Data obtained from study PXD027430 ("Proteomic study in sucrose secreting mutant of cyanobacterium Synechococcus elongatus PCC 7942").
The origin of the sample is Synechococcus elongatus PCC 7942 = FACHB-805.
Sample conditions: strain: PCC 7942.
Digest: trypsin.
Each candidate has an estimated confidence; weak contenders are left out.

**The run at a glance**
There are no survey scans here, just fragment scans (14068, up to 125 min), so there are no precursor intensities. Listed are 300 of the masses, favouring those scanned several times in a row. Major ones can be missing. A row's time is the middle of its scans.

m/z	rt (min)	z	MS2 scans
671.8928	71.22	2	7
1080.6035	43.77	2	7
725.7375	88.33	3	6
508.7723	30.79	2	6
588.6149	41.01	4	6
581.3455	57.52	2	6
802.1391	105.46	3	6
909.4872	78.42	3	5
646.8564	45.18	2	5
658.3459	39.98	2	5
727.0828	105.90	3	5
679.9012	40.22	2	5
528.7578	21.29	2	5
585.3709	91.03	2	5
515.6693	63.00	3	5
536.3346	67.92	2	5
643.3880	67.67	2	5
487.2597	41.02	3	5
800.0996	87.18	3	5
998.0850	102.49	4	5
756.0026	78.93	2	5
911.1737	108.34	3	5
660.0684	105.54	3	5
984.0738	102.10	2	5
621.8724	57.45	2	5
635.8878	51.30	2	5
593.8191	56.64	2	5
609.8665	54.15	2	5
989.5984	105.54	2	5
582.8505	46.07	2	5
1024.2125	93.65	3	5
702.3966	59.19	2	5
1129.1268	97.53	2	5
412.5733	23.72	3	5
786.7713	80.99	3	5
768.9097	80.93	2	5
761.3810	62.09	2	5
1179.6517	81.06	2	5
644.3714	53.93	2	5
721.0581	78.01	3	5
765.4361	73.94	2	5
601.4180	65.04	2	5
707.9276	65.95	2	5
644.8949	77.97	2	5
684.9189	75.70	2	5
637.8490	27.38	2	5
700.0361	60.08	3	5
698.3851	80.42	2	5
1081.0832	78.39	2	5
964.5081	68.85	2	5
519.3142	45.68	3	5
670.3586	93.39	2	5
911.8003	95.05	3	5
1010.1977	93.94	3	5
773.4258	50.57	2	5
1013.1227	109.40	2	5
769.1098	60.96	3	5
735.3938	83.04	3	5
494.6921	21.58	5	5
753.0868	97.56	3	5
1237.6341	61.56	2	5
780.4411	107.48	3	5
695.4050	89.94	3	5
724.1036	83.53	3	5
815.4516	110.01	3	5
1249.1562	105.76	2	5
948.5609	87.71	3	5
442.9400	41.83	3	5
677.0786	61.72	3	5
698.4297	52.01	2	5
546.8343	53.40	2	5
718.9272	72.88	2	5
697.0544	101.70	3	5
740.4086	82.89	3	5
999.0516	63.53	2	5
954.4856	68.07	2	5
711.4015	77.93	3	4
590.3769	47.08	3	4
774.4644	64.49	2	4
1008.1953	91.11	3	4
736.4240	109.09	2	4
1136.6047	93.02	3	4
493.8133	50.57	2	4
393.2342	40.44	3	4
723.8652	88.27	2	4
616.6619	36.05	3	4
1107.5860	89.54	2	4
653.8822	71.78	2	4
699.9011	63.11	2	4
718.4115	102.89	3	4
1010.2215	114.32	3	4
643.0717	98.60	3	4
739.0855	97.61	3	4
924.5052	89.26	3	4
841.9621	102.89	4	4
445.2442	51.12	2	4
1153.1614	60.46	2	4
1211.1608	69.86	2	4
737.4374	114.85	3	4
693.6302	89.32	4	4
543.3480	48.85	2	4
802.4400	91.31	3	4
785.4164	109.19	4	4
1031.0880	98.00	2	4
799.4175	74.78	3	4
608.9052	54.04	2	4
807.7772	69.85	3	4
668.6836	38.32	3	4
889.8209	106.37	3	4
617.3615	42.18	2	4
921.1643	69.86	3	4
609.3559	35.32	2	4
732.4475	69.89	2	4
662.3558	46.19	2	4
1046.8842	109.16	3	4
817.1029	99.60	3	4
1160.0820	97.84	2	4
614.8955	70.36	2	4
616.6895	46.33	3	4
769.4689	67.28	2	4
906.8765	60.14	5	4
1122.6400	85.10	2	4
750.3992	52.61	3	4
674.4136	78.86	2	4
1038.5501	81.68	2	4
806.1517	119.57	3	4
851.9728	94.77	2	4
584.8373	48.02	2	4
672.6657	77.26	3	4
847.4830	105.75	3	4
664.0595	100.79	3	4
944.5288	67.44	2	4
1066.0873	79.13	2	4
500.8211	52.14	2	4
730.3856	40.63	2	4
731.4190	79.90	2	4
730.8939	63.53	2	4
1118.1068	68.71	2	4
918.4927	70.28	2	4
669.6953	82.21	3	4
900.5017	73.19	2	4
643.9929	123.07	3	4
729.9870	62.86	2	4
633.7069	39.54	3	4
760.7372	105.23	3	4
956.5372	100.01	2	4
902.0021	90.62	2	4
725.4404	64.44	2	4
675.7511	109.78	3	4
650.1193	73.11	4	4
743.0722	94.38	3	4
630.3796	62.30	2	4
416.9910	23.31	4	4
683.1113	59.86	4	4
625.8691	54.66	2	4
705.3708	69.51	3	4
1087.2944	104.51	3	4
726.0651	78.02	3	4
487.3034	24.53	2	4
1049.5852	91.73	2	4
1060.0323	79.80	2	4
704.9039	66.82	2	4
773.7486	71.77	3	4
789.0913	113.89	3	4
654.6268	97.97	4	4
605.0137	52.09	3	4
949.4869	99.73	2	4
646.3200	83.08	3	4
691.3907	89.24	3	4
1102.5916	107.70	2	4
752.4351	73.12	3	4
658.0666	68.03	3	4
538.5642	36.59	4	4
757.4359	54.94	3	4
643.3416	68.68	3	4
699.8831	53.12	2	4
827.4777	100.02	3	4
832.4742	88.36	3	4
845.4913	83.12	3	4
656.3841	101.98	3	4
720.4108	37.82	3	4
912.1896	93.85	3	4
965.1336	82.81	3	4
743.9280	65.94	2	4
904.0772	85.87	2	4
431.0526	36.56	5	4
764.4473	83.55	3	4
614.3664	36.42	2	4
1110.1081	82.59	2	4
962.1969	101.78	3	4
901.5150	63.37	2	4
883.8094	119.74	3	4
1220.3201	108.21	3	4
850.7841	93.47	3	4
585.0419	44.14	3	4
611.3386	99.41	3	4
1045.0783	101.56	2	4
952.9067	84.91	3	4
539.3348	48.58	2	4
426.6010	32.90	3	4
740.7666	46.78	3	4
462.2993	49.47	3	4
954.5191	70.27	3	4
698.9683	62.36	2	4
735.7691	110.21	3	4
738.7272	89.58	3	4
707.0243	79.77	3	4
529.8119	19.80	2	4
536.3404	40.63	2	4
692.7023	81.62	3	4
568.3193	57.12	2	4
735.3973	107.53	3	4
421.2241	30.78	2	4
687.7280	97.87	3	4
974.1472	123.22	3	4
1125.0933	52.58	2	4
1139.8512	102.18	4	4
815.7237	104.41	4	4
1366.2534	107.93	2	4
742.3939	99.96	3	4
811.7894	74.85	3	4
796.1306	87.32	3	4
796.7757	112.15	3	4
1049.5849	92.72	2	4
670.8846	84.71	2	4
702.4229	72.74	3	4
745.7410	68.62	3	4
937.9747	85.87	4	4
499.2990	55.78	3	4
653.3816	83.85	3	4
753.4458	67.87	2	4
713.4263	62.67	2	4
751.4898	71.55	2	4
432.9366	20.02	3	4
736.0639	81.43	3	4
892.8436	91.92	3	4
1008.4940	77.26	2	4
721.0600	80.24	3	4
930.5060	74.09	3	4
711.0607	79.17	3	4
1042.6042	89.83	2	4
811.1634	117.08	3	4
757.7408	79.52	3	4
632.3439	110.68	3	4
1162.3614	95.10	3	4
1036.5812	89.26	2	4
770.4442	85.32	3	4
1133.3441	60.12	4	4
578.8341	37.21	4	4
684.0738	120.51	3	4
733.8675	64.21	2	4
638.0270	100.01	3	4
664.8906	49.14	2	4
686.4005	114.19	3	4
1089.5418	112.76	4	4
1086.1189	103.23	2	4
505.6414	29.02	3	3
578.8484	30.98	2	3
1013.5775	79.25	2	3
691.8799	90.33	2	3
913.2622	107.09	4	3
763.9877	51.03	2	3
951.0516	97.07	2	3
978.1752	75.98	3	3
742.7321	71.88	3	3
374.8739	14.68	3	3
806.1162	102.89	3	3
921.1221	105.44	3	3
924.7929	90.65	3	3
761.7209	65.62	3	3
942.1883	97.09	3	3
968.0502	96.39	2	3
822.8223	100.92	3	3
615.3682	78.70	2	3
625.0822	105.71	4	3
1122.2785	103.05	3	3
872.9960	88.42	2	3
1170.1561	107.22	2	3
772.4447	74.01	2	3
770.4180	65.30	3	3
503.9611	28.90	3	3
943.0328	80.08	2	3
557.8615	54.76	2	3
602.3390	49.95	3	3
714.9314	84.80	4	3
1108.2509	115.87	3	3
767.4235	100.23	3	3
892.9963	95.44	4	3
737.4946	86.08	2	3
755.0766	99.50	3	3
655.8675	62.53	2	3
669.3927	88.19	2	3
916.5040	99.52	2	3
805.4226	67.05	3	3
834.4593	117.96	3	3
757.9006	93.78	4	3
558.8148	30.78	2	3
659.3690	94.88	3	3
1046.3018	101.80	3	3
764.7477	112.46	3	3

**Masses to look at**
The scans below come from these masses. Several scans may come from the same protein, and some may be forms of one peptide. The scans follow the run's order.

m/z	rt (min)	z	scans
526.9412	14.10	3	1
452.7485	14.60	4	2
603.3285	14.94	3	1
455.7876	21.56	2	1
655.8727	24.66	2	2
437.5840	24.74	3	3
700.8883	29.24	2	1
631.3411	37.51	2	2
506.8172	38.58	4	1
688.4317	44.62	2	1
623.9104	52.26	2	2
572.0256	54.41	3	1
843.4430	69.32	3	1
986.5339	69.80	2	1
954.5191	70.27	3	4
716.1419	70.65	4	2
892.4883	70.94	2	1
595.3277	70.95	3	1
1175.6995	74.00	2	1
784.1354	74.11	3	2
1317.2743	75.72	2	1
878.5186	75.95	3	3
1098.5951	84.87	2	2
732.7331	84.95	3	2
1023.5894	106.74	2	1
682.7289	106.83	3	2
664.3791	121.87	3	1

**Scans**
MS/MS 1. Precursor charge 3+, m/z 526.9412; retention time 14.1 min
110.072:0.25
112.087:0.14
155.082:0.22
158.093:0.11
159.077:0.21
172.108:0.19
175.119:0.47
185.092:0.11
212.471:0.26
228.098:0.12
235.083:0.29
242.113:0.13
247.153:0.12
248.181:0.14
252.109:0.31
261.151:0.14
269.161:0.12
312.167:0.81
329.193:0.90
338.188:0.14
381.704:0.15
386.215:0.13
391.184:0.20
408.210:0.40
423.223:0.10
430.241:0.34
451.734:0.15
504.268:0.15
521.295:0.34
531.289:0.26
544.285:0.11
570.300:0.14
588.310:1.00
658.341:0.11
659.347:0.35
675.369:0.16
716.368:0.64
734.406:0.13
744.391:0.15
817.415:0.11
Interpretation: NHRLPGSTGAGTTPGR
Match confidence: 0.99
Source protein: Large ribosomal subunit protein uL3 (rplC, Q31L07)
Peak annotations: 110.072: immonium H | 112.087: immonium R-NH3 | 155.082: internal PG | 158.093: y1-NH3 | 159.077: internal TG | 175.119: y1 | 235.083: b2-NH3 | 242.113: internal PGS | 252.109: b2 | 261.151: b4++ | 312.167: y3-NH3 | 329.193: y3 | 338.188: b6++ | 381.704: b7++ | 391.184: b3-NH3 | 408.210: b3 | 423.223: b8-H2O++ | 430.241: y4 | 451.734: b9-H2O++ | 504.268: b4-NH3 | 521.295: b4 | 531.289: y5 | 570.300: y6-H2O | 588.310: y6 | 658.341: b6-NH3 | 659.347: y7 | 675.369: b6 | 716.368: y8 | 744.391: b7-H2O | 817.415: y9

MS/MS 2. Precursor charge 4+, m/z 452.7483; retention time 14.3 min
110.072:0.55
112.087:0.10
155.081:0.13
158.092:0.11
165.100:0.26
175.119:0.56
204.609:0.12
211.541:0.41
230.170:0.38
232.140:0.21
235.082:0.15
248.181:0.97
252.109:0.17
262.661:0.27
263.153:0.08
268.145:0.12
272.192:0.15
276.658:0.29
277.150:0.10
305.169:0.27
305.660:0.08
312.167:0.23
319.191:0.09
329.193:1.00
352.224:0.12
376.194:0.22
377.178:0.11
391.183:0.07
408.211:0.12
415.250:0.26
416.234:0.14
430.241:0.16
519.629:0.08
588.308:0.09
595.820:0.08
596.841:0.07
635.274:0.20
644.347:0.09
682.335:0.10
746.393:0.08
Relative to scan 1, this peptide measures about 229.16 Da heavier. Shared peaks include that scan's y1, y3, y4 and y6.
Interpretation: (+229.16)-NHRLPGSTGAGTTPGR
Match confidence: 0.90
Source protein: Large ribosomal subunit protein uL3 (rplC, Q31L07)
Peak annotations: 110.072: immonium H | 112.087: immonium R-NH3 | 155.081: internal PG | 158.092: y1-NH3 | 165.100: y3++ | 175.119: y1 | 230.170: intact tag | 232.140: y2 | 312.167: y3-NH3 | 319.191: b3++ | 329.193: y3 | 415.250: b5-H2O++ | 430.241: y4 | 588.308: y6

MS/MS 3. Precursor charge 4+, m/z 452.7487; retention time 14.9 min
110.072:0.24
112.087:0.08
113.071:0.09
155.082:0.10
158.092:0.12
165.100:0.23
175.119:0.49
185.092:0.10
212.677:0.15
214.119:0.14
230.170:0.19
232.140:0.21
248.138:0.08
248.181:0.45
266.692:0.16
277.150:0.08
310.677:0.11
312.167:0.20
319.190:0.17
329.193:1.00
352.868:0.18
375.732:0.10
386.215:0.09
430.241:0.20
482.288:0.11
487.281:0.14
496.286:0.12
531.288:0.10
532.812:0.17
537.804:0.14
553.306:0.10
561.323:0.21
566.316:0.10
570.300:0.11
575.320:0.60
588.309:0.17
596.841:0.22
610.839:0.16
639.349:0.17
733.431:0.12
The same precursor as scan 2. The peaks in common include that scan's b3++, y1, y2, y3, y3++, y4 and y6.
Interpretation: (+229.16)-NHRLPGSTGAGTTPGR
Match confidence: 0.99
Source protein: Large ribosomal subunit protein uL3 (rplC, Q31L07)
Peak annotations: 110.072: immonium H | 112.087: immonium R-NH3 | 155.082: internal PG | 158.092: y1-NH3 | 165.100: y3++ | 175.119: y1 | 230.170: intact tag | 232.140: y2 | 310.677: b3-NH3++ | 312.167: y3-NH3 | 319.190: b3++ | 329.193: y3 | 375.732: b4++ | 430.241: y4 | 487.281: b7-H2O++ | 496.286: b7++ | 531.288: y5 | 537.804: b8-H2O++ | 566.316: b9-H2O++ | 570.300: y6-H2O | 575.320: b9++ | 588.309: y6 | 610.839: b10++ | 639.349: b11++ | 733.431: b4-NH3

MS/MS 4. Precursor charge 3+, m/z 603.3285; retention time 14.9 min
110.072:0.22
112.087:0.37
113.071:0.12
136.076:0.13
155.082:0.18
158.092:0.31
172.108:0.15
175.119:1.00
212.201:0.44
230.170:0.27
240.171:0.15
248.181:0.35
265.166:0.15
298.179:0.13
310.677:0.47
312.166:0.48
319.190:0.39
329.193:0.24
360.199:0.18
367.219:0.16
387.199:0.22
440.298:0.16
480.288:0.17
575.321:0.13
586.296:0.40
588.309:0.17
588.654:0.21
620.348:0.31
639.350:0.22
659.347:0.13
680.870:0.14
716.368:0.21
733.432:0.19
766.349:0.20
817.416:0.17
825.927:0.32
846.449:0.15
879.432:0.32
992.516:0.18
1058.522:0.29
Same neutral mass as scan 2, at another charge. The peaks in common include that scan's b3++, y1, y3 and y6.
Interpretation: (+229.16)-NHRLPGSTGAGTTPGR
Match confidence: 0.99
Source protein: Large ribosomal subunit protein uL3 (rplC, Q31L07)
Peak annotations: 110.072: immonium H | 112.087: immonium R-NH3 | 155.082: internal PG | 158.092: y1-NH3 | 175.119: y1 | 230.170: intact tag | 310.677: b3-NH3++ | 312.166: y3-NH3 | 319.190: b3++ | 329.193: y3 | 367.219: b4-NH3++ | 575.321: b9++ | 588.309: y6 | 620.348: b3-NH3 | 639.350: b11++ | 659.347: y7 | 680.870: b12-H2O++ | 716.368: y8 | 733.432: b4-NH3 | 817.416: y9 | 1058.522: y12

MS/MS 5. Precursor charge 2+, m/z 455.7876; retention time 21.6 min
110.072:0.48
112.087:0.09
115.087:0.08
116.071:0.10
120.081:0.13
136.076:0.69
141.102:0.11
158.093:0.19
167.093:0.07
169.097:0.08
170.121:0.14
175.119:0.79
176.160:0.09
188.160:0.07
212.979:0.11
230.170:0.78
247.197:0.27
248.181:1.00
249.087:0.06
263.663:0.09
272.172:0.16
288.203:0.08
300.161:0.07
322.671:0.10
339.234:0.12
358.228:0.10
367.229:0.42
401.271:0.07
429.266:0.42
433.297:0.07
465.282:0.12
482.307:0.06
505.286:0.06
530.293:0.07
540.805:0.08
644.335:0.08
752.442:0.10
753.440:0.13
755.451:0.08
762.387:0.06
Interpretation: (+229.16)-AGAPPLR
Match confidence: 0.99
Source protein: Large ribosomal subunit protein uL3 (rplC, Q31L07)
Peak annotations: 112.087: immonium R-NH3 | 158.093: y1-NH3 | 175.119: y1 | 230.170: intact tag | 288.203: y2 | 358.228: b2 | 401.271: a3 | 429.266: b3 | 465.282: y4-NH3 | 482.307: y4

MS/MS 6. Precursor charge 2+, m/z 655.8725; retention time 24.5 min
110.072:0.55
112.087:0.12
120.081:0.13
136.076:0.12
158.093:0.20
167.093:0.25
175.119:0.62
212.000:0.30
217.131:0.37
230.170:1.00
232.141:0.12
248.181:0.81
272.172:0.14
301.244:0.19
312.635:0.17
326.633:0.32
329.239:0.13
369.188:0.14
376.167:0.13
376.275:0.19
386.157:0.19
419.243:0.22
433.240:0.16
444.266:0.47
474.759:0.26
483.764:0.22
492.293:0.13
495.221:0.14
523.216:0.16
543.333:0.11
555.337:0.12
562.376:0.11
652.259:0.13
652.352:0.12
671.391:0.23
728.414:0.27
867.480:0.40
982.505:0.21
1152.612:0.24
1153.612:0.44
Interpretation: (+229.16)-VDVQGHTIGR
Match confidence: 0.99
Source protein: Large ribosomal subunit protein uL3 (rplC, Q31L07)
Peak annotations: 110.072: immonium H | 112.087: immonium R-NH3 | 158.093: y1-NH3 | 175.119: y1 | 230.170: intact tag | 232.141: y2 | 301.244: a1 | 329.239: b1 | 433.240: b6++ | 444.266: b2 | 474.759: b7-H2O++ | 483.764: b7++ | 543.333: b3 | 671.391: b4 | 728.414: b5 | 867.480: y8 | 982.505: y9

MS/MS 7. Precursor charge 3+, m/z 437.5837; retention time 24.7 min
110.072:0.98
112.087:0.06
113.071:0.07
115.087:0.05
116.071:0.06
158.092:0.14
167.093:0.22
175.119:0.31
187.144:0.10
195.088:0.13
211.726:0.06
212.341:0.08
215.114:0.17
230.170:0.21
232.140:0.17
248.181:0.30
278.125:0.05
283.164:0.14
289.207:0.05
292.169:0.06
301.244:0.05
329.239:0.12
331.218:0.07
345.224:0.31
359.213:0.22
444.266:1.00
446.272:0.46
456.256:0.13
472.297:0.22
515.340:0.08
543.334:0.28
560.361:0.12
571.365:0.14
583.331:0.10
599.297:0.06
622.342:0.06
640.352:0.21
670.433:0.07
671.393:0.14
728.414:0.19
The same neutral mass as scan 6, in a different charge state and at about the same time. Shared peaks include that scan's b1, b2, b3, b4, b5, y1 and y2.
Interpretation: (+229.16)-VDVQGHTIGR
Match confidence: 0.99
Source protein: Large ribosomal subunit protein uL3 (rplC, Q31L07)
Peak annotations: 110.072: immonium H | 112.087: immonium R-NH3 | 158.092: y1-NH3 | 167.093: internal GH-CO | 175.119: y1 | 195.088: internal GH | 215.114: y2-NH3 | 230.170: intact tag | 232.140: y2 | 283.164: y5-H2O++ | 292.169: y5++ | 301.244: a1 | 329.239: b1 | 345.224: y3 | 444.266: b2 | 446.272: y4 | 515.340: a3 | 543.334: b3 | 583.331: y5 | 622.342: y6-H2O | 640.352: y6 | 671.393: b4 | 728.414: b5

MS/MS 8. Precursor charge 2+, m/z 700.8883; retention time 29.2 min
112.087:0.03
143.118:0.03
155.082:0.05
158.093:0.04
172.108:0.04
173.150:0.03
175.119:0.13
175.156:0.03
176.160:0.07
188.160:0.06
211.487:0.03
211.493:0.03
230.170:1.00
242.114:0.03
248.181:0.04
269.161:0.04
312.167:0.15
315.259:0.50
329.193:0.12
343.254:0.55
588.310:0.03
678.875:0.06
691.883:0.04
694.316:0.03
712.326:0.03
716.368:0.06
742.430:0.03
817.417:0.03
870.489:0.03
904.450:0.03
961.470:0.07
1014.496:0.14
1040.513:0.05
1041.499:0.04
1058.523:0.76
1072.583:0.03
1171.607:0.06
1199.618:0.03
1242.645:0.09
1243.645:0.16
Against scan 1, this peptide measures about 178.04 Da lighter. The peaks in common include scan 1's y1, y3, y6, y8 and y9. Moved by the same mass: that scan's b4 to 343.254 (b1 here).
Interpretation: (+229.16)-LPGSTGAGTTPGR
Match confidence: 0.99
Source protein: Large ribosomal subunit protein uL3 (rplC, Q31L07)
Peak annotations: 112.087: immonium R-NH3 | 155.082: internal PG | 158.093: y1-NH3 | 175.119: y1 | 230.170: intact tag | 242.114: internal PGS | 312.167: y3-NH3 | 315.259: a1 | 329.193: y3 | 343.254: b1 | 588.310: y6 | 691.883: precursor-H2O++ | 716.368: y8 | 742.430: b6 | 817.417: y9 | 870.489: b8 | 904.450: y10 | 961.470: y11 | 1040.513: y12-H2O | 1041.499: y12-NH3 | 1058.523: y12 | 1072.583: b10

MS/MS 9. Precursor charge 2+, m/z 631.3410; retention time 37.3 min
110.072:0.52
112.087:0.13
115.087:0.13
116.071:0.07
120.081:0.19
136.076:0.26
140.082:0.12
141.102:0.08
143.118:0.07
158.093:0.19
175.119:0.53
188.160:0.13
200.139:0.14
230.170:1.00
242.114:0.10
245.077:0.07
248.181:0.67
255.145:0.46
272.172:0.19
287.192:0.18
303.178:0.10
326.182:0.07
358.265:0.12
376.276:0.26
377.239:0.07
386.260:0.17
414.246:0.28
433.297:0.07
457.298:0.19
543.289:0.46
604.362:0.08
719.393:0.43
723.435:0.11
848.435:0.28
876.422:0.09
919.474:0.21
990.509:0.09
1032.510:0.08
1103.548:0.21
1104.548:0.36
Interpretation: (+229.16)-GVAFDEAAPR
Match confidence: 0.99
Source protein: Transcriptional regulator AbrB (Synpcc7942_1969, Q31LS0)
Peak annotations: 112.087: immonium R-NH3 | 120.081: immonium F | 158.093: y1-NH3 | 175.119: y1 | 230.170: intact tag | 245.077: internal DE | 255.145: y2-NH3 | 272.172: y2 | 287.192: b1 | 326.182: y3-NH3 | 358.265: a2 | 386.260: b2 | 414.246: y4 | 457.298: b3 | 543.289: y5 | 604.362: b4 | 719.393: b5 | 848.435: b6 | 876.422: y8 | 919.474: b7 | 990.509: b8

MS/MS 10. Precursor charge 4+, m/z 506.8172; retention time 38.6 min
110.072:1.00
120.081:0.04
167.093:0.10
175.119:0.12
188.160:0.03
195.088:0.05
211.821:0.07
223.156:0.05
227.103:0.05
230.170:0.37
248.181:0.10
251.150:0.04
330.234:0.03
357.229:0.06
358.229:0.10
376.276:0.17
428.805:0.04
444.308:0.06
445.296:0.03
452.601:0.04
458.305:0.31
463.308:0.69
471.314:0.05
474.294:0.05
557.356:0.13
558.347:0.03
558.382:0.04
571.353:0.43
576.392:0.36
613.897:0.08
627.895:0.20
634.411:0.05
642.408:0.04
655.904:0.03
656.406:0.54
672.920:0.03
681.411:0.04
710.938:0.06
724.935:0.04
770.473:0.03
Interpretation: (+229.16)-QLSK(+229.16)PELGHLSK(+229.16)
Match confidence: 0.99
Source protein: Large ribosomal subunit protein uL3 (rplC, Q31L07)
Peak annotations: 110.072: immonium H | 167.093: internal GH-CO | 195.088: internal GH | 223.156: internal HL-CO | 227.103: internal PE | 230.170: intact tag | 251.150: internal HL | 330.234: a1 | 357.229: y4++ | 358.229: b1 | 376.276: y1 | 445.296: y2-H2O | 458.305: b4++ | 463.308: y2 | 471.314: b2 | 558.347: b3 | 558.382: y3-H2O | 571.353: b6++ | 576.392: y3 | 627.895: b7++ | 656.406: b8++ | 724.935: b9++ | 770.473: y5

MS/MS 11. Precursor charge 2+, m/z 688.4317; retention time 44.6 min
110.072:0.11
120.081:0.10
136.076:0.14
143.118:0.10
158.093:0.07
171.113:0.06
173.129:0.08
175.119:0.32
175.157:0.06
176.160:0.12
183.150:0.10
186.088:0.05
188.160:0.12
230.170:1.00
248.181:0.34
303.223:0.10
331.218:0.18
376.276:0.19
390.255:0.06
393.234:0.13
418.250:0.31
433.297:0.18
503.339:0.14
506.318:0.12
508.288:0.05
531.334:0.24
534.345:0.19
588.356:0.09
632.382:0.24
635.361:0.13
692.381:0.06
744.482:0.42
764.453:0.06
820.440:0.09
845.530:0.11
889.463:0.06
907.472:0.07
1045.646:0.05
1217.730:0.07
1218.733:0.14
Interpretation: (+229.16)-TSITPLTGK(+229.16)
Match confidence: 0.99
Source protein: Transcriptional regulator AbrB (Synpcc7942_1969, Q31LS0)
Peak annotations: 230.170: intact tag | 303.223: a1 | 331.218: b1 | 376.276: y1 | 390.255: a2 | 418.250: b2 | 433.297: y2 | 503.339: a3 | 531.334: b3 | 534.345: y3 | 632.382: b4 | 744.482: y5 | 845.530: y6 | 1045.646: y8

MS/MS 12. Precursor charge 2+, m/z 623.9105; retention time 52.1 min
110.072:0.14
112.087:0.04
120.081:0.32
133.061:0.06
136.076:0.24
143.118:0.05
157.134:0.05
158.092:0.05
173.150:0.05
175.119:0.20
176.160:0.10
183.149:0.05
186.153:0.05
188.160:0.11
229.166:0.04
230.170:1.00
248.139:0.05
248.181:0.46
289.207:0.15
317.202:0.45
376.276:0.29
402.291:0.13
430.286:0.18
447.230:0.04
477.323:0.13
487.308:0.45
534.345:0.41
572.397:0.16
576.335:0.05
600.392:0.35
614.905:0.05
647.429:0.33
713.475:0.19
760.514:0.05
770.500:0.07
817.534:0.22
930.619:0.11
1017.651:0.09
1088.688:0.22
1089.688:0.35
Interpretation: (+229.16)-SIGILGTK(+229.16)
Match confidence: 0.99
Source protein: Large ribosomal subunit protein uL3 (rplC, Q31L07)
Peak annotations: 230.170: intact tag | 289.207: a1 | 317.202: b1 | 376.276: y1 | 402.291: a2 | 430.286: b2 | 477.323: y2 | 487.308: b3 | 534.345: y3 | 572.397: a4 | 600.392: b4 | 614.905: precursor-H2O++ | 647.429: y4 | 713.475: b5 | 760.514: y5 | 770.500: b6 | 817.534: y6 | 930.619: y7

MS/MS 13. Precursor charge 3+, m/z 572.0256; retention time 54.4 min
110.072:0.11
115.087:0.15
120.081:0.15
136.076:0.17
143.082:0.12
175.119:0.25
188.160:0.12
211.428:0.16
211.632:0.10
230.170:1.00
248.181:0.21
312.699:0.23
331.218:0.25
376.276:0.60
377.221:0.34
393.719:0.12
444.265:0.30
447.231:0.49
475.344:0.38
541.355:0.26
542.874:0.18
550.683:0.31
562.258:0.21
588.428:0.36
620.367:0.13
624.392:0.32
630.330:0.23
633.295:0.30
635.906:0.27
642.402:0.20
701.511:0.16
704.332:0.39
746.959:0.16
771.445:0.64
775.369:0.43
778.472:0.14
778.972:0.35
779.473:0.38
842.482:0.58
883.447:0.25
Interpretation: (+229.16)-VDADRNLLLVK(+229.16)
Match confidence: 0.99
Source protein: Large ribosomal subunit protein uL3 (rplC, Q31L07)
Peak annotations: 230.170: intact tag | 376.276: y1 | 393.719: b5++ | 444.265: b2 | 475.344: y2 | 542.874: y7++ | 588.428: y3 | 620.367: b9++ | 630.330: b4 | 635.906: y9++ | 701.511: y4 | 883.447: b6-NH3
Further peaks fit a co-eluting peptide: (+229.16)-TPLTEAVAAADSQGR, charge 3, m/z 572.64; its peaks: 175.119: y1 | 447.231: y4 | 541.355: b3 | 562.258: y5 | 633.295: y6 | 642.402: b4 | 704.332: y7 | 771.445: b5 | 775.369: y8 | 842.482: b6

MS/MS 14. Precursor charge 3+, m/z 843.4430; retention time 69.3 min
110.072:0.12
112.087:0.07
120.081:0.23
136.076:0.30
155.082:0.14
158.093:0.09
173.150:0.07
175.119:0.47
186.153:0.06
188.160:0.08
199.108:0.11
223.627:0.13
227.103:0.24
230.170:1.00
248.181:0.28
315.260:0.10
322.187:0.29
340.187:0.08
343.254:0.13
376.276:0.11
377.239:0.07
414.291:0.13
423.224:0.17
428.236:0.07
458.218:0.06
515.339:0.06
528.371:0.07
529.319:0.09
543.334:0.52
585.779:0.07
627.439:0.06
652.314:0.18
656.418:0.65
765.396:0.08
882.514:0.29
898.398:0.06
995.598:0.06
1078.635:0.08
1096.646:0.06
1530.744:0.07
Interpretation: (+229.16)-LAEIPELTVYGPTPEQDRDR
Match confidence: 0.99
Source protein: cysteine desulfurase (Synpcc7942_1738, Q31MF1)
Peak annotations: 112.087: immonium R-NH3 | 136.076: immonium Y | 155.082: internal GP | 158.093: y1-NH3 | 175.119: y1 | 199.108: internal PT | 223.627: y3++ | 227.103: internal PE | 230.170: intact tag | 315.260: a1 | 340.187: internal EIP | 343.254: b1 | 414.291: b2 | 428.236: y3-H2O | 458.218: y7++ | 515.339: a3 | 543.334: b3 | 585.779: y10++ | 656.418: b4 | 882.514: b6 | 898.398: y7-NH3 | 995.598: b7 | 1078.635: b8-H2O | 1096.646: b8

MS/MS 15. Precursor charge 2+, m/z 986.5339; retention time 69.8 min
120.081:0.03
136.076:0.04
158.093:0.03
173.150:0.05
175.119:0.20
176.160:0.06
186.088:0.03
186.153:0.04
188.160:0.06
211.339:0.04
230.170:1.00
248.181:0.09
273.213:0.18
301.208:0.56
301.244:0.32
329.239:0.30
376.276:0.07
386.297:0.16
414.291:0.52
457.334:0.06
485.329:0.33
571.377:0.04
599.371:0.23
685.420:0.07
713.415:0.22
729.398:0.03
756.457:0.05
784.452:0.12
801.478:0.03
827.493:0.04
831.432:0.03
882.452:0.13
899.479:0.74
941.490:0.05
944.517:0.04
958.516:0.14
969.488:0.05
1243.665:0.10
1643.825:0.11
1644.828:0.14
Interpretation: (+229.16)-VPSTDGLELGQALTADR
Match confidence: 0.90
Source protein: Large ribosomal subunit protein uL3 (rplC, Q31L07)
Peak annotations: 158.093: y1-NH3 | 175.119: y1 | 230.170: intact tag | 301.244: a1 | 329.239: b1 | 485.329: a3 | 729.398: b5 | 831.432: y8 | 944.517: y9 | 1243.665: y12 | 1643.825: y16 | 1644.828: y16 iso1

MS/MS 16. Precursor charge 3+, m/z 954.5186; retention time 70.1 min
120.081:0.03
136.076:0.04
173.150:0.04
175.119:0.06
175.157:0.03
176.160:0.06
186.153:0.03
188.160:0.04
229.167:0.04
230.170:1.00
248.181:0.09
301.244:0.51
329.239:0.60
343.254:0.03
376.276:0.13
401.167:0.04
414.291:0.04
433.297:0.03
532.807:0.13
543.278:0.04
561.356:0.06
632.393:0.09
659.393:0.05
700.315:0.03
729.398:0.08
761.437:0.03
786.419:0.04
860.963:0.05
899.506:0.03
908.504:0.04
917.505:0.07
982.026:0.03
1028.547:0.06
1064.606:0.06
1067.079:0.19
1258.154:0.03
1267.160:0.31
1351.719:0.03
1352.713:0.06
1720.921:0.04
Against scan 15, the neutral mass is about 889.48 Da heavier. The peaks in common include scan 15's b1 and b5. Shifted by that mass: that scan's y1 to 1064.606 (y7 here), y8 to 1720.921 (y14 here).
Interpretation: (+229.16)-VPSTDGLELGQALTADRFEAGQK(+229.16)
Match confidence: 0.99
Source protein: Large ribosomal subunit protein uL3 (rplC, Q31L07)
Peak annotations: 120.081: immonium F | 230.170: intact tag | 301.244: a1 | 329.239: b1 | 376.276: y1 | 401.167: internal PSTD | 532.807: y7++ | 561.356: y3 | 632.393: y4 | 729.398: b5 | 761.437: y5 | 786.419: b6 | 860.963: y14++ | 899.506: b7 | 908.504: y6 | 917.505: y15++ | 982.026: y16++ | 1028.547: b8 | 1064.606: y7 | 1067.079: y18++ | 1258.154: y22-H2O++ | 1267.160: y22++ | 1351.719: y10 | 1720.921: y14

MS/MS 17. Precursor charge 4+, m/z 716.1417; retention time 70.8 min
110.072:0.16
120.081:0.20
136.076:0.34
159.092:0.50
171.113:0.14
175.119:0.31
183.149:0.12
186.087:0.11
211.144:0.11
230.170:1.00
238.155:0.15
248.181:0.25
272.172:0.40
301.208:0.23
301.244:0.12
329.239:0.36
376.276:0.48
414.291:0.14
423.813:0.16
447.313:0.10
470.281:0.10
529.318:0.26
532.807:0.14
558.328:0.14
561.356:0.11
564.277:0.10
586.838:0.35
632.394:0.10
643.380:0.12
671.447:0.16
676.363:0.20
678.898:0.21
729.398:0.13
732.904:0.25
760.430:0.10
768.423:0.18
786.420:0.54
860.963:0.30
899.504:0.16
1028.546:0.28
The same neutral mass as scan 16, at another charge. The peaks in common include that scan's b6, b7, b8, y1, y3, y4, y7++ and y14++.
Interpretation: (+229.16)-VPSTDGLELGQALTADRFEAGQK(+229.16)
Match confidence: 0.99
Source protein: Large ribosomal subunit protein uL3 (rplC, Q31L07)
Peak annotations: 120.081: immonium F | 230.170: intact tag | 301.244: a1 | 329.239: b1 | 376.276: y1 | 532.807: y7++ | 561.356: y3 | 632.394: y4 | 676.363: y10++ | 729.398: b5 | 732.904: y11++ | 768.423: y12++ | 786.420: b6 | 860.963: y14++ | 899.504: b7 | 1028.546: b8

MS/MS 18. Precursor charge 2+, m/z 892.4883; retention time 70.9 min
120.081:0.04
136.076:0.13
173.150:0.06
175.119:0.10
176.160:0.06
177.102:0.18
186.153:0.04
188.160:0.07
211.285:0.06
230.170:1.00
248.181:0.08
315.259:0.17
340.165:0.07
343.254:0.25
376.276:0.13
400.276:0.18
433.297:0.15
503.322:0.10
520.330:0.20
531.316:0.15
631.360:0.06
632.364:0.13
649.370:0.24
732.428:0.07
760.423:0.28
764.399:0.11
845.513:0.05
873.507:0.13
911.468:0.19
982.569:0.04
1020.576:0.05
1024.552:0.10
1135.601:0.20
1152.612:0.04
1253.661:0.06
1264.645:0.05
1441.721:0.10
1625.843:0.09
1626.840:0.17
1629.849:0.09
Interpretation: (+229.16)-LGMTQIFDESGK(+229.16)
Match confidence: 0.99
Source protein: Large ribosomal subunit protein uL3 (rplC, Q31L07)
Peak annotations: 120.081: immonium F | 230.170: intact tag | 315.259: a1 | 343.254: b1 | 376.276: y1 | 400.276: b2 | 433.297: y2 | 503.322: a3 | 520.330: y3 | 531.316: b3 | 631.360: y4-H2O | 632.364: b4 | 649.370: y4 | 732.428: a5 | 760.423: b5 | 764.399: y5 | 845.513: a6 | 873.507: b6 | 911.468: y6 | 1020.576: b7 | 1024.552: y7 | 1135.601: b8 | 1152.612: y8 | 1253.661: y9 | 1264.645: b9 | 1441.721: y11

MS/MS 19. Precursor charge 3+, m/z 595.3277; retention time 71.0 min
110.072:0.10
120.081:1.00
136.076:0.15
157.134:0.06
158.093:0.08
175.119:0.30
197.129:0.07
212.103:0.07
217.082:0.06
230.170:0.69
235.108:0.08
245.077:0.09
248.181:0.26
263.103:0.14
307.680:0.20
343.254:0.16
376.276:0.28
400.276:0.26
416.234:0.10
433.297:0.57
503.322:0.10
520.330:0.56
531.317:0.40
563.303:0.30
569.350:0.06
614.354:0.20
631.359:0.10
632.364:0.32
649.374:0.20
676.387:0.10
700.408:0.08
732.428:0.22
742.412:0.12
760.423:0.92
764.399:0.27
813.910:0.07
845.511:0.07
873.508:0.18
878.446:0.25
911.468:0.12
Same neutral mass as scan 18, at another charge and at about the same time. Recurring here: scan 18's b5, b6, y1, y2, y3, y4, y5 and y6.
Interpretation: (+229.16)-LGMTQIFDESGK(+229.16)
Match confidence: 0.99
Source protein: Large ribosomal subunit protein uL3 (rplC, Q31L07)
Peak annotations: 120.081: immonium F | 217.082: internal ES | 230.170: intact tag | 235.108: internal FD-CO | 245.077: internal DE | 263.103: internal FD | 343.254: b1 | 376.276: y1 | 400.276: b2 | 433.297: y2 | 503.322: a3 | 520.330: y3 | 531.317: b3 | 614.354: b4-H2O | 631.359: y4-H2O | 632.364: b4 | 649.374: y4 | 732.428: a5 | 742.412: b5-H2O | 760.423: b5 | 764.399: y5 | 845.511: a6 | 873.508: b6 | 911.468: y6

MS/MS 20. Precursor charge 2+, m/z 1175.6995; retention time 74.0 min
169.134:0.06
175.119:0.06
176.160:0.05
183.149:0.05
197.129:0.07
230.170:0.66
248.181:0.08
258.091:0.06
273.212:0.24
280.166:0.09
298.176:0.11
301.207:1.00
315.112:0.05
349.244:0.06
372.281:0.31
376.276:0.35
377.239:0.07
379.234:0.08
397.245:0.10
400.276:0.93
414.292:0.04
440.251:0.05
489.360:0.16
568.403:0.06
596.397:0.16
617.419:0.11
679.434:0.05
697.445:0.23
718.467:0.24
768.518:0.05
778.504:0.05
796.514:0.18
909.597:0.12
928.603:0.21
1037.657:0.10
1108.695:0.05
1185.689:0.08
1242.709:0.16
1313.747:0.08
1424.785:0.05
Interpretation: (+229.16)-AVPVTVIQAGPC(+57.02)PITQIK(+229.16)
Match confidence: 0.99
Source protein: Large ribosomal subunit protein uL3 (rplC, Q31L07)
Peak annotations: 169.134: internal VP-CO | 197.129: internal VP | 230.170: intact tag | 258.091: internal PC(+57.02) | 273.212: a1 | 280.166: internal PVT-H2O | 298.176: internal PVT | 301.207: b1 | 315.112: internal GPC(+57.02) | 372.281: a2 | 376.276: y1 | 397.245: internal VPVT | 400.276: b2 | 440.251: internal PITQ | 489.360: y2 | 568.403: a4 | 596.397: b4 | 617.419: y3 | 679.434: b5-H2O | 697.445: b5 | 718.467: y4 | 768.518: a6 | 778.504: b6-H2O | 796.514: b6 | 909.597: b7 | 928.603: y6 | 1037.657: b8 | 1108.695: b9 | 1185.689: y8 | 1242.709: y9 | 1313.747: y10 | 1424.785: y11-NH3

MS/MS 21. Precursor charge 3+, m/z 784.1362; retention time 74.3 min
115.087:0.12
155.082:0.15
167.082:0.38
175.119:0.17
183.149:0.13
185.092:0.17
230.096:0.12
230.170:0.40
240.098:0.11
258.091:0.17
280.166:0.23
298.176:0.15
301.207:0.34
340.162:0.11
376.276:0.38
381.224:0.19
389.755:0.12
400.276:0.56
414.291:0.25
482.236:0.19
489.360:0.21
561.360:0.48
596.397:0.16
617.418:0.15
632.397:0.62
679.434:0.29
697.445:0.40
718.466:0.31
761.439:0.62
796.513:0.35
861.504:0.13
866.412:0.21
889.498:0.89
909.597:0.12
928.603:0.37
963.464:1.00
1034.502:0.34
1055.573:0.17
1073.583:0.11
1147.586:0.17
The same neutral mass as scan 20, at another charge and at about the same time. Recurring here: that scan's b5, b6, b7, y1, y2, y3, y4 and y6.
Interpretation: (+229.16)-AVPVTVIQAGPC(+57.02)PITQIK(+229.16)
Match confidence: 0.99
Source protein: Large ribosomal subunit protein uL3 (rplC, Q31L07)
Peak annotations: 230.170: intact tag | 280.166: internal PVT-H2O | 298.176: internal PVT | 301.207: b1 | 376.276: y1 | 400.276: b2 | 489.360: y2 | 596.397: b4 | 617.418: y3 | 679.434: b5-H2O | 697.445: b5 | 718.466: y4 | 796.513: b6 | 909.597: b7 | 928.603: y6

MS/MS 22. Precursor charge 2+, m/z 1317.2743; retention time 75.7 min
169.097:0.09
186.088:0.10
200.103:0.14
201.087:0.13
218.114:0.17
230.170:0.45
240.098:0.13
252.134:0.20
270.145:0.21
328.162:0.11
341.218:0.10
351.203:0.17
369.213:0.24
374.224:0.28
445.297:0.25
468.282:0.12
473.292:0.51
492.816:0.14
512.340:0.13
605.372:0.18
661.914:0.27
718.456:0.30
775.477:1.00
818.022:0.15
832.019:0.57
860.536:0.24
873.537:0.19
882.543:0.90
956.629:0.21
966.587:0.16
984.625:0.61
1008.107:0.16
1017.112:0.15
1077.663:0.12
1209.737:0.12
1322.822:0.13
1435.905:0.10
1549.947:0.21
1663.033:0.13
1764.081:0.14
Interpretation: (+229.16)-GSVPGK(+229.16)PGALLNITPATVVGQQA
Match confidence: 0.99
Source protein: Large ribosomal subunit protein uL3 (rplC, Q31L07)
Peak annotations: 169.097: internal PA | 186.088: internal GQ | 200.103: y2-H2O | 201.087: y2-NH3 | 218.114: y2 | 230.170: intact tag | 252.134: internal TPA-H2O | 270.145: internal TPA | 328.162: y3-H2O | 341.218: internal LLN | 369.213: internal PATV | 374.224: b2 | 445.297: a3 | 468.282: internal PATVV | 473.292: b3 | 512.340: internal PGK(+229.16) | 718.456: b11++ | 775.477: b12++ | 832.019: b13++ | 873.537: b14-H2O++ | 882.543: b14++ | 956.629: a6 | 966.587: b16++ | 984.625: b6 | 1008.107: b17-H2O++ | 1017.112: b17++ | 1209.737: b9 | 1322.822: b10 | 1435.905: b11 | 1549.947: b12 | 1663.033: b13 | 1764.081: b14

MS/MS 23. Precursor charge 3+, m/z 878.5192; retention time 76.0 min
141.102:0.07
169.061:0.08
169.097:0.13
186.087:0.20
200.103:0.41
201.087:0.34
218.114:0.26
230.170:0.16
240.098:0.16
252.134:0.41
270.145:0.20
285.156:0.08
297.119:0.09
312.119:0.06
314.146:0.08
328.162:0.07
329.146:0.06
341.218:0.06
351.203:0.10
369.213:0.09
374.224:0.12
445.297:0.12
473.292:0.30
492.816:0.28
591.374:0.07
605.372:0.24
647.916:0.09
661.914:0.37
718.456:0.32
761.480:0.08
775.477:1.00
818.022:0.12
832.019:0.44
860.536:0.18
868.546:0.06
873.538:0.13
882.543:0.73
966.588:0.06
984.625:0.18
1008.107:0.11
Same neutral mass as scan 22, in a different charge state and at about the same time. Recurring here: scan 22's b3, b6, b11++, b12++, b13++, b14++, b16++ and y2.
Interpretation: (+229.16)-GSVPGK(+229.16)PGALLNITPATVVGQQA
Match confidence: 0.99
Source protein: Large ribosomal subunit protein uL3 (rplC, Q31L07)
Peak annotations: 141.102: internal PA-CO | 169.097: internal PA | 186.087: internal GQ | 200.103: y2-H2O | 201.087: y2-NH3 | 218.114: y2 | 230.170: intact tag | 252.134: internal TPA-H2O | 270.145: internal TPA | 285.156: internal VGQ | 314.146: internal GQQ | 328.162: y3-H2O | 329.146: y3-NH3 | 341.218: internal LLN | 369.213: internal PATV | 374.224: b2 | 445.297: a3 | 473.292: b3 | 492.816: b6++ | 605.372: b9++ | 661.914: b10++ | 718.456: b11++ | 775.477: b12++ | 832.019: b13++ | 873.538: b14-H2O++ | 882.543: b14++ | 966.588: b16++ | 984.625: b6 | 1008.107: b17-H2O++

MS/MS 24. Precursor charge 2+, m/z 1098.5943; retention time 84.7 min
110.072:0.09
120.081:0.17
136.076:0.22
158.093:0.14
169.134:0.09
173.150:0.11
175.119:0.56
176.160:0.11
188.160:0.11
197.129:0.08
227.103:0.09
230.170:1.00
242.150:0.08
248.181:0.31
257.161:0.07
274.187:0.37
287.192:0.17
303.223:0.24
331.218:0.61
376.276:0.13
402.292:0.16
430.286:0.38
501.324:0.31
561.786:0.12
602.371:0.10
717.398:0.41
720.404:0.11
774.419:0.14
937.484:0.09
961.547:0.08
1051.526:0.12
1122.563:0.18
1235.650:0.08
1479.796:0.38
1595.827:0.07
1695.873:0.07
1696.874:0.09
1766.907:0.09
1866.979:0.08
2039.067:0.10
Interpretation: (+229.16)-TVATDGYNAIQIGFLEVR
Match confidence: 0.99
Source protein: Large ribosomal subunit protein uL3 (rplC, Q31L07)
Peak annotations: 120.081: immonium F | 136.076: immonium Y | 158.093: y1-NH3 | 175.119: y1 | 230.170: intact tag | 242.150: internal IQ | 257.161: y2-NH3 | 274.187: y2 | 303.223: a1 | 331.218: b1 | 402.292: a2 | 430.286: b2 | 501.324: b3 | 602.371: b4 | 717.398: b5 | 720.404: y6 | 774.419: b6 | 937.484: b7 | 961.547: y8 | 1051.526: b8 | 1122.563: b9 | 1235.650: b10 | 1479.796: y13 | 1695.873: y15 | 1696.874: y15 iso1 | 1766.907: y16

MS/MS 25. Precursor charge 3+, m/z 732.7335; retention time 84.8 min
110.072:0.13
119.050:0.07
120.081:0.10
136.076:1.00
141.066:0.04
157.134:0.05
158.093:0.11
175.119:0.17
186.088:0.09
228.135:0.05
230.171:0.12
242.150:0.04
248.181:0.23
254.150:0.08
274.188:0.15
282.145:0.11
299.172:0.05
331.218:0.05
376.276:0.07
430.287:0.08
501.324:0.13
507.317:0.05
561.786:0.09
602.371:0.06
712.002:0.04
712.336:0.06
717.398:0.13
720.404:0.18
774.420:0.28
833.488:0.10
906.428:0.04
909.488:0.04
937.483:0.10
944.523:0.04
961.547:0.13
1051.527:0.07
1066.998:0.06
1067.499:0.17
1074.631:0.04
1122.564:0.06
The same neutral mass as scan 24, in a different charge state and at about the same time. Shared peaks include that scan's b6, b7, b8, b9, y1, y2, y6 and y8.
Interpretation: (+229.16)-TVATDGYNAIQIGFLEVR
Match confidence: 0.99
Source protein: Large ribosomal subunit protein uL3 (rplC, Q31L07)
Peak annotations: 120.081: immonium F | 136.076: immonium Y | 158.093: y1-NH3 | 175.119: y1 | 186.088: internal NA | 230.171: intact tag | 242.150: internal IQ | 274.188: y2 | 299.172: internal NAI | 331.218: b1 | 430.287: b2 | 501.324: b3 | 602.371: b4 | 717.398: b5 | 720.404: y6 | 774.420: b6 | 833.488: y7 | 909.488: a7 | 937.483: b7 | 944.523: y8-NH3 | 961.547: y8 | 1051.527: b8 | 1074.631: y9 | 1122.564: b9

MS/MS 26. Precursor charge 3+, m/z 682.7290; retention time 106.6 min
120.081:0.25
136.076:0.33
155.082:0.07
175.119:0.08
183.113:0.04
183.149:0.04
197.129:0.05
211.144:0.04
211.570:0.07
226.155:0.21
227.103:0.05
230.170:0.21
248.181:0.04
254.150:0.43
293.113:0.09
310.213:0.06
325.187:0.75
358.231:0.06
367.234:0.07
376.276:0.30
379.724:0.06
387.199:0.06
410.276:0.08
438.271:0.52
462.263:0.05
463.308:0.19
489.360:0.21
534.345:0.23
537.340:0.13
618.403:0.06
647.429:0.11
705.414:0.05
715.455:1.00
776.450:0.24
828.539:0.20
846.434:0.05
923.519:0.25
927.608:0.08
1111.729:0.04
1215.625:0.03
Interpretation: (+229.16)-INFTAFYEALLASK(+229.16)
Match confidence: 0.99
Source protein: Transcriptional regulator AbrB (Synpcc7942_1969, Q31LS0)
Peak annotations: 120.081: immonium F | 136.076: immonium Y | 230.170: intact tag | 376.276: y1 | 463.308: y2 | 534.345: y3 | 647.429: y4 | 705.414: b4 | 776.450: b5 | 923.519: b6 | 1215.625: b8

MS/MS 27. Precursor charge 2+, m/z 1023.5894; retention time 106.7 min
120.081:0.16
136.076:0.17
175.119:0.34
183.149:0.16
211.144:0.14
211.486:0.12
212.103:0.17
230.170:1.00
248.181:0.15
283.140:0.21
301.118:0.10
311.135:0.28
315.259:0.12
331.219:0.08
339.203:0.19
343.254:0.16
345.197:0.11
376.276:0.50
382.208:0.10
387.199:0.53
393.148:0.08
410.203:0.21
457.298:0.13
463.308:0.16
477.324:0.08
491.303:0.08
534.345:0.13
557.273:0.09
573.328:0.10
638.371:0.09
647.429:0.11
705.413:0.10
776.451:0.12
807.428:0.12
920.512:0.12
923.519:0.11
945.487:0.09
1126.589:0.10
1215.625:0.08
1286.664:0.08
The same neutral mass as scan 26, in a different charge state and at about the same time. The peaks in common include that scan's b4, b5, b6, b8, y1, y2, y3 and y4.
Interpretation: (+229.16)-INFTAFYEALLASK(+229.16)
Match confidence: 0.99
Source protein: Transcriptional regulator AbrB (Synpcc7942_1969, Q31LS0)
Peak annotations: 120.081: immonium F | 136.076: immonium Y | 230.170: intact tag | 315.259: a1 | 343.254: b1 | 376.276: y1 | 457.298: b2 | 463.308: y2 | 534.345: y3 | 647.429: y4 | 705.413: b4 | 776.451: b5 | 923.519: b6 | 1215.625: b8 | 1286.664: b9

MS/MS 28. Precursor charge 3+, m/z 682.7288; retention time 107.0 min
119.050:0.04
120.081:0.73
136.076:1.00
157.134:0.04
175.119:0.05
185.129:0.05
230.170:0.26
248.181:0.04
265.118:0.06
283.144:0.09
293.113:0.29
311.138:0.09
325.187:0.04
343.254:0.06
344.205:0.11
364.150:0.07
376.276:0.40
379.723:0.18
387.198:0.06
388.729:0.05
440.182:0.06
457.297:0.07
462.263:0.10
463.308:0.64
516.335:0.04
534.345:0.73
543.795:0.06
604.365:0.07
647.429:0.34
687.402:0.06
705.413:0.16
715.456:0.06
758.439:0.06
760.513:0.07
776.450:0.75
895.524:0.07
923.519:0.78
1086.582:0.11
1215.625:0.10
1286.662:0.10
Same neutral mass as scan 27, at another charge and at about the same time. Shared peaks include scan 27's b5, b6, b8, b9, y1, y2, y3 and y4.
Interpretation: (+229.16)-INFTAFYEALLASK(+229.16)
Match confidence: 0.99
Source protein: Transcriptional regulator AbrB (Synpcc7942_1969, Q31LS0)
Peak annotations: 120.081: immonium F | 136.076: immonium Y | 157.134: internal AL-CO | 185.129: internal AL | 230.170: intact tag | 265.118: internal YE-CO | 283.144: internal FY-CO | 293.113: internal YE | 311.138: internal FY | 343.254: b1 | 364.150: internal YEA | 376.276: y1 | 440.182: internal FYE | 457.297: b2 | 463.308: y2 | 516.335: y3-H2O | 534.345: y3 | 604.365: b3 | 647.429: y4 | 687.402: b4-H2O | 705.413: b4 | 758.439: b5-H2O | 760.513: y5 | 776.450: b5 | 895.524: a6 | 923.519: b6 | 1086.582: b7 | 1215.625: b8 | 1286.662: b9

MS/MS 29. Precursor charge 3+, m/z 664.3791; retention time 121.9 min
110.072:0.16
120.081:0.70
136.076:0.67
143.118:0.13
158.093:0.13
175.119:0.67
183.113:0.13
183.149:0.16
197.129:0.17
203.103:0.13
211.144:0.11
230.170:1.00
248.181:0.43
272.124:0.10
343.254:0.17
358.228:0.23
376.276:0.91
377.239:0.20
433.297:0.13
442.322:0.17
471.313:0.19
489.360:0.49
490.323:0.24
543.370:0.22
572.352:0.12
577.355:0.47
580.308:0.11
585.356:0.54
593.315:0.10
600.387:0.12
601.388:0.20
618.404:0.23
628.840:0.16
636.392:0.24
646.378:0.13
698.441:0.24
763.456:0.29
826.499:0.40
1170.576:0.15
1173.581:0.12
Interpretation: (+229.16)-QLNLQVGDEFEIK(+229.16)
Match confidence: 0.99
Source protein: Transcriptional regulator AbrB (Synpcc7942_1969, Q31LS0)
Peak annotations: 120.081: immonium F | 230.170: intact tag | 272.124: internal VGD | 358.228: b1 | 376.276: y1 | 471.313: b2 | 489.360: y2 | 585.356: b3 | 600.387: y3-H2O | 618.404: y3 | 698.441: b4 | 826.499: b5

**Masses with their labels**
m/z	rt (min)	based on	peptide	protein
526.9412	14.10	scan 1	NHRLPGSTGAGTTPGR	rplC
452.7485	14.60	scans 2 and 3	(+229.16)-NHRLPGSTGAGTTPGR	rplC
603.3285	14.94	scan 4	(+229.16)-NHRLPGSTGAGTTPGR	rplC
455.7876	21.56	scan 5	(+229.16)-AGAPPLR	rplC
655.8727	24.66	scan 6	(+229.16)-VDVQGHTIGR	rplC
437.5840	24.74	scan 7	(+229.16)-VDVQGHTIGR	rplC
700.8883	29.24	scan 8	(+229.16)-LPGSTGAGTTPGR	rplC
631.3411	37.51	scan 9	(+229.16)-GVAFDEAAPR	Transcriptional regulator AbrB (Q31LS0)
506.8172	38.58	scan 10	(+229.16)-QLSK(+229.16)PELGHLSK(+229.16)	rplC
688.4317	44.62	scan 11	(+229.16)-TSITPLTGK(+229.16)	Transcriptional regulator AbrB (Q31LS0)
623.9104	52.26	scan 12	(+229.16)-SIGILGTK(+229.16)	rplC
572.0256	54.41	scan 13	(+229.16)-VDADRNLLLVK(+229.16)	rplC
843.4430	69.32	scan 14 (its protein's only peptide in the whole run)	(+229.16)-LAEIPELTVYGPTPEQDRDR	cysteine desulfurase (Q31MF1) (rests on one peptide)
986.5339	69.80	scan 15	(+229.16)-VPSTDGLELGQALTADR	rplC
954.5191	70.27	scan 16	(+229.16)-VPSTDGLELGQALTADRFEAGQK(+229.16)	rplC
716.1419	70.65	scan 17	(+229.16)-VPSTDGLELGQALTADRFEAGQK(+229.16)	rplC
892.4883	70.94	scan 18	(+229.16)-LGMTQIFDESGK(+229.16)	rplC
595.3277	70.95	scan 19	(+229.16)-LGMTQIFDESGK(+229.16)	rplC
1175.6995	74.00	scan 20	(+229.16)-AVPVTVIQAGPC(+57.02)PITQIK(+229.16)	rplC
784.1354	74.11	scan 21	(+229.16)-AVPVTVIQAGPC(+57.02)PITQIK(+229.16)	rplC
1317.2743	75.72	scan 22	(+229.16)-GSVPGK(+229.16)PGALLNITPATVVGQQA	rplC
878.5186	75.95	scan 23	(+229.16)-GSVPGK(+229.16)PGALLNITPATVVGQQA	rplC
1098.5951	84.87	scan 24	(+229.16)-TVATDGYNAIQIGFLEVR	rplC
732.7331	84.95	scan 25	(+229.16)-TVATDGYNAIQIGFLEVR	rplC
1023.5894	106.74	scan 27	(+229.16)-INFTAFYEALLASK(+229.16)	Transcriptional regulator AbrB (Q31LS0)
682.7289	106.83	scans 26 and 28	(+229.16)-INFTAFYEALLASK(+229.16)	Transcriptional regulator AbrB (Q31LS0)
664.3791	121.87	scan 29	(+229.16)-QLNLQVGDEFEIK(+229.16)	Transcriptional regulator AbrB (Q31LS0)

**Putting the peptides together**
- Scans 1, 2, 3, 4, 5, 6, 7, 8, 10, 12, 13, 15, 16, 17, 18, 19, 20, 21, 22, 23, 24 and 25: 13 peptides of Large ribosomal subunit protein uL3 (rplC, Q31L07). These scans cover residues 2-57, 60-78, 85-117, 139-154 and 180-213 of its 213 residues.
- Scans 9, 11, 26, 27, 28 and 29: 4 peptides of Transcriptional regulator AbrB (Synpcc7942_1969, Q31LS0). These scans cover residues 2-10, 44-67 and 93-105 of its 125 residues.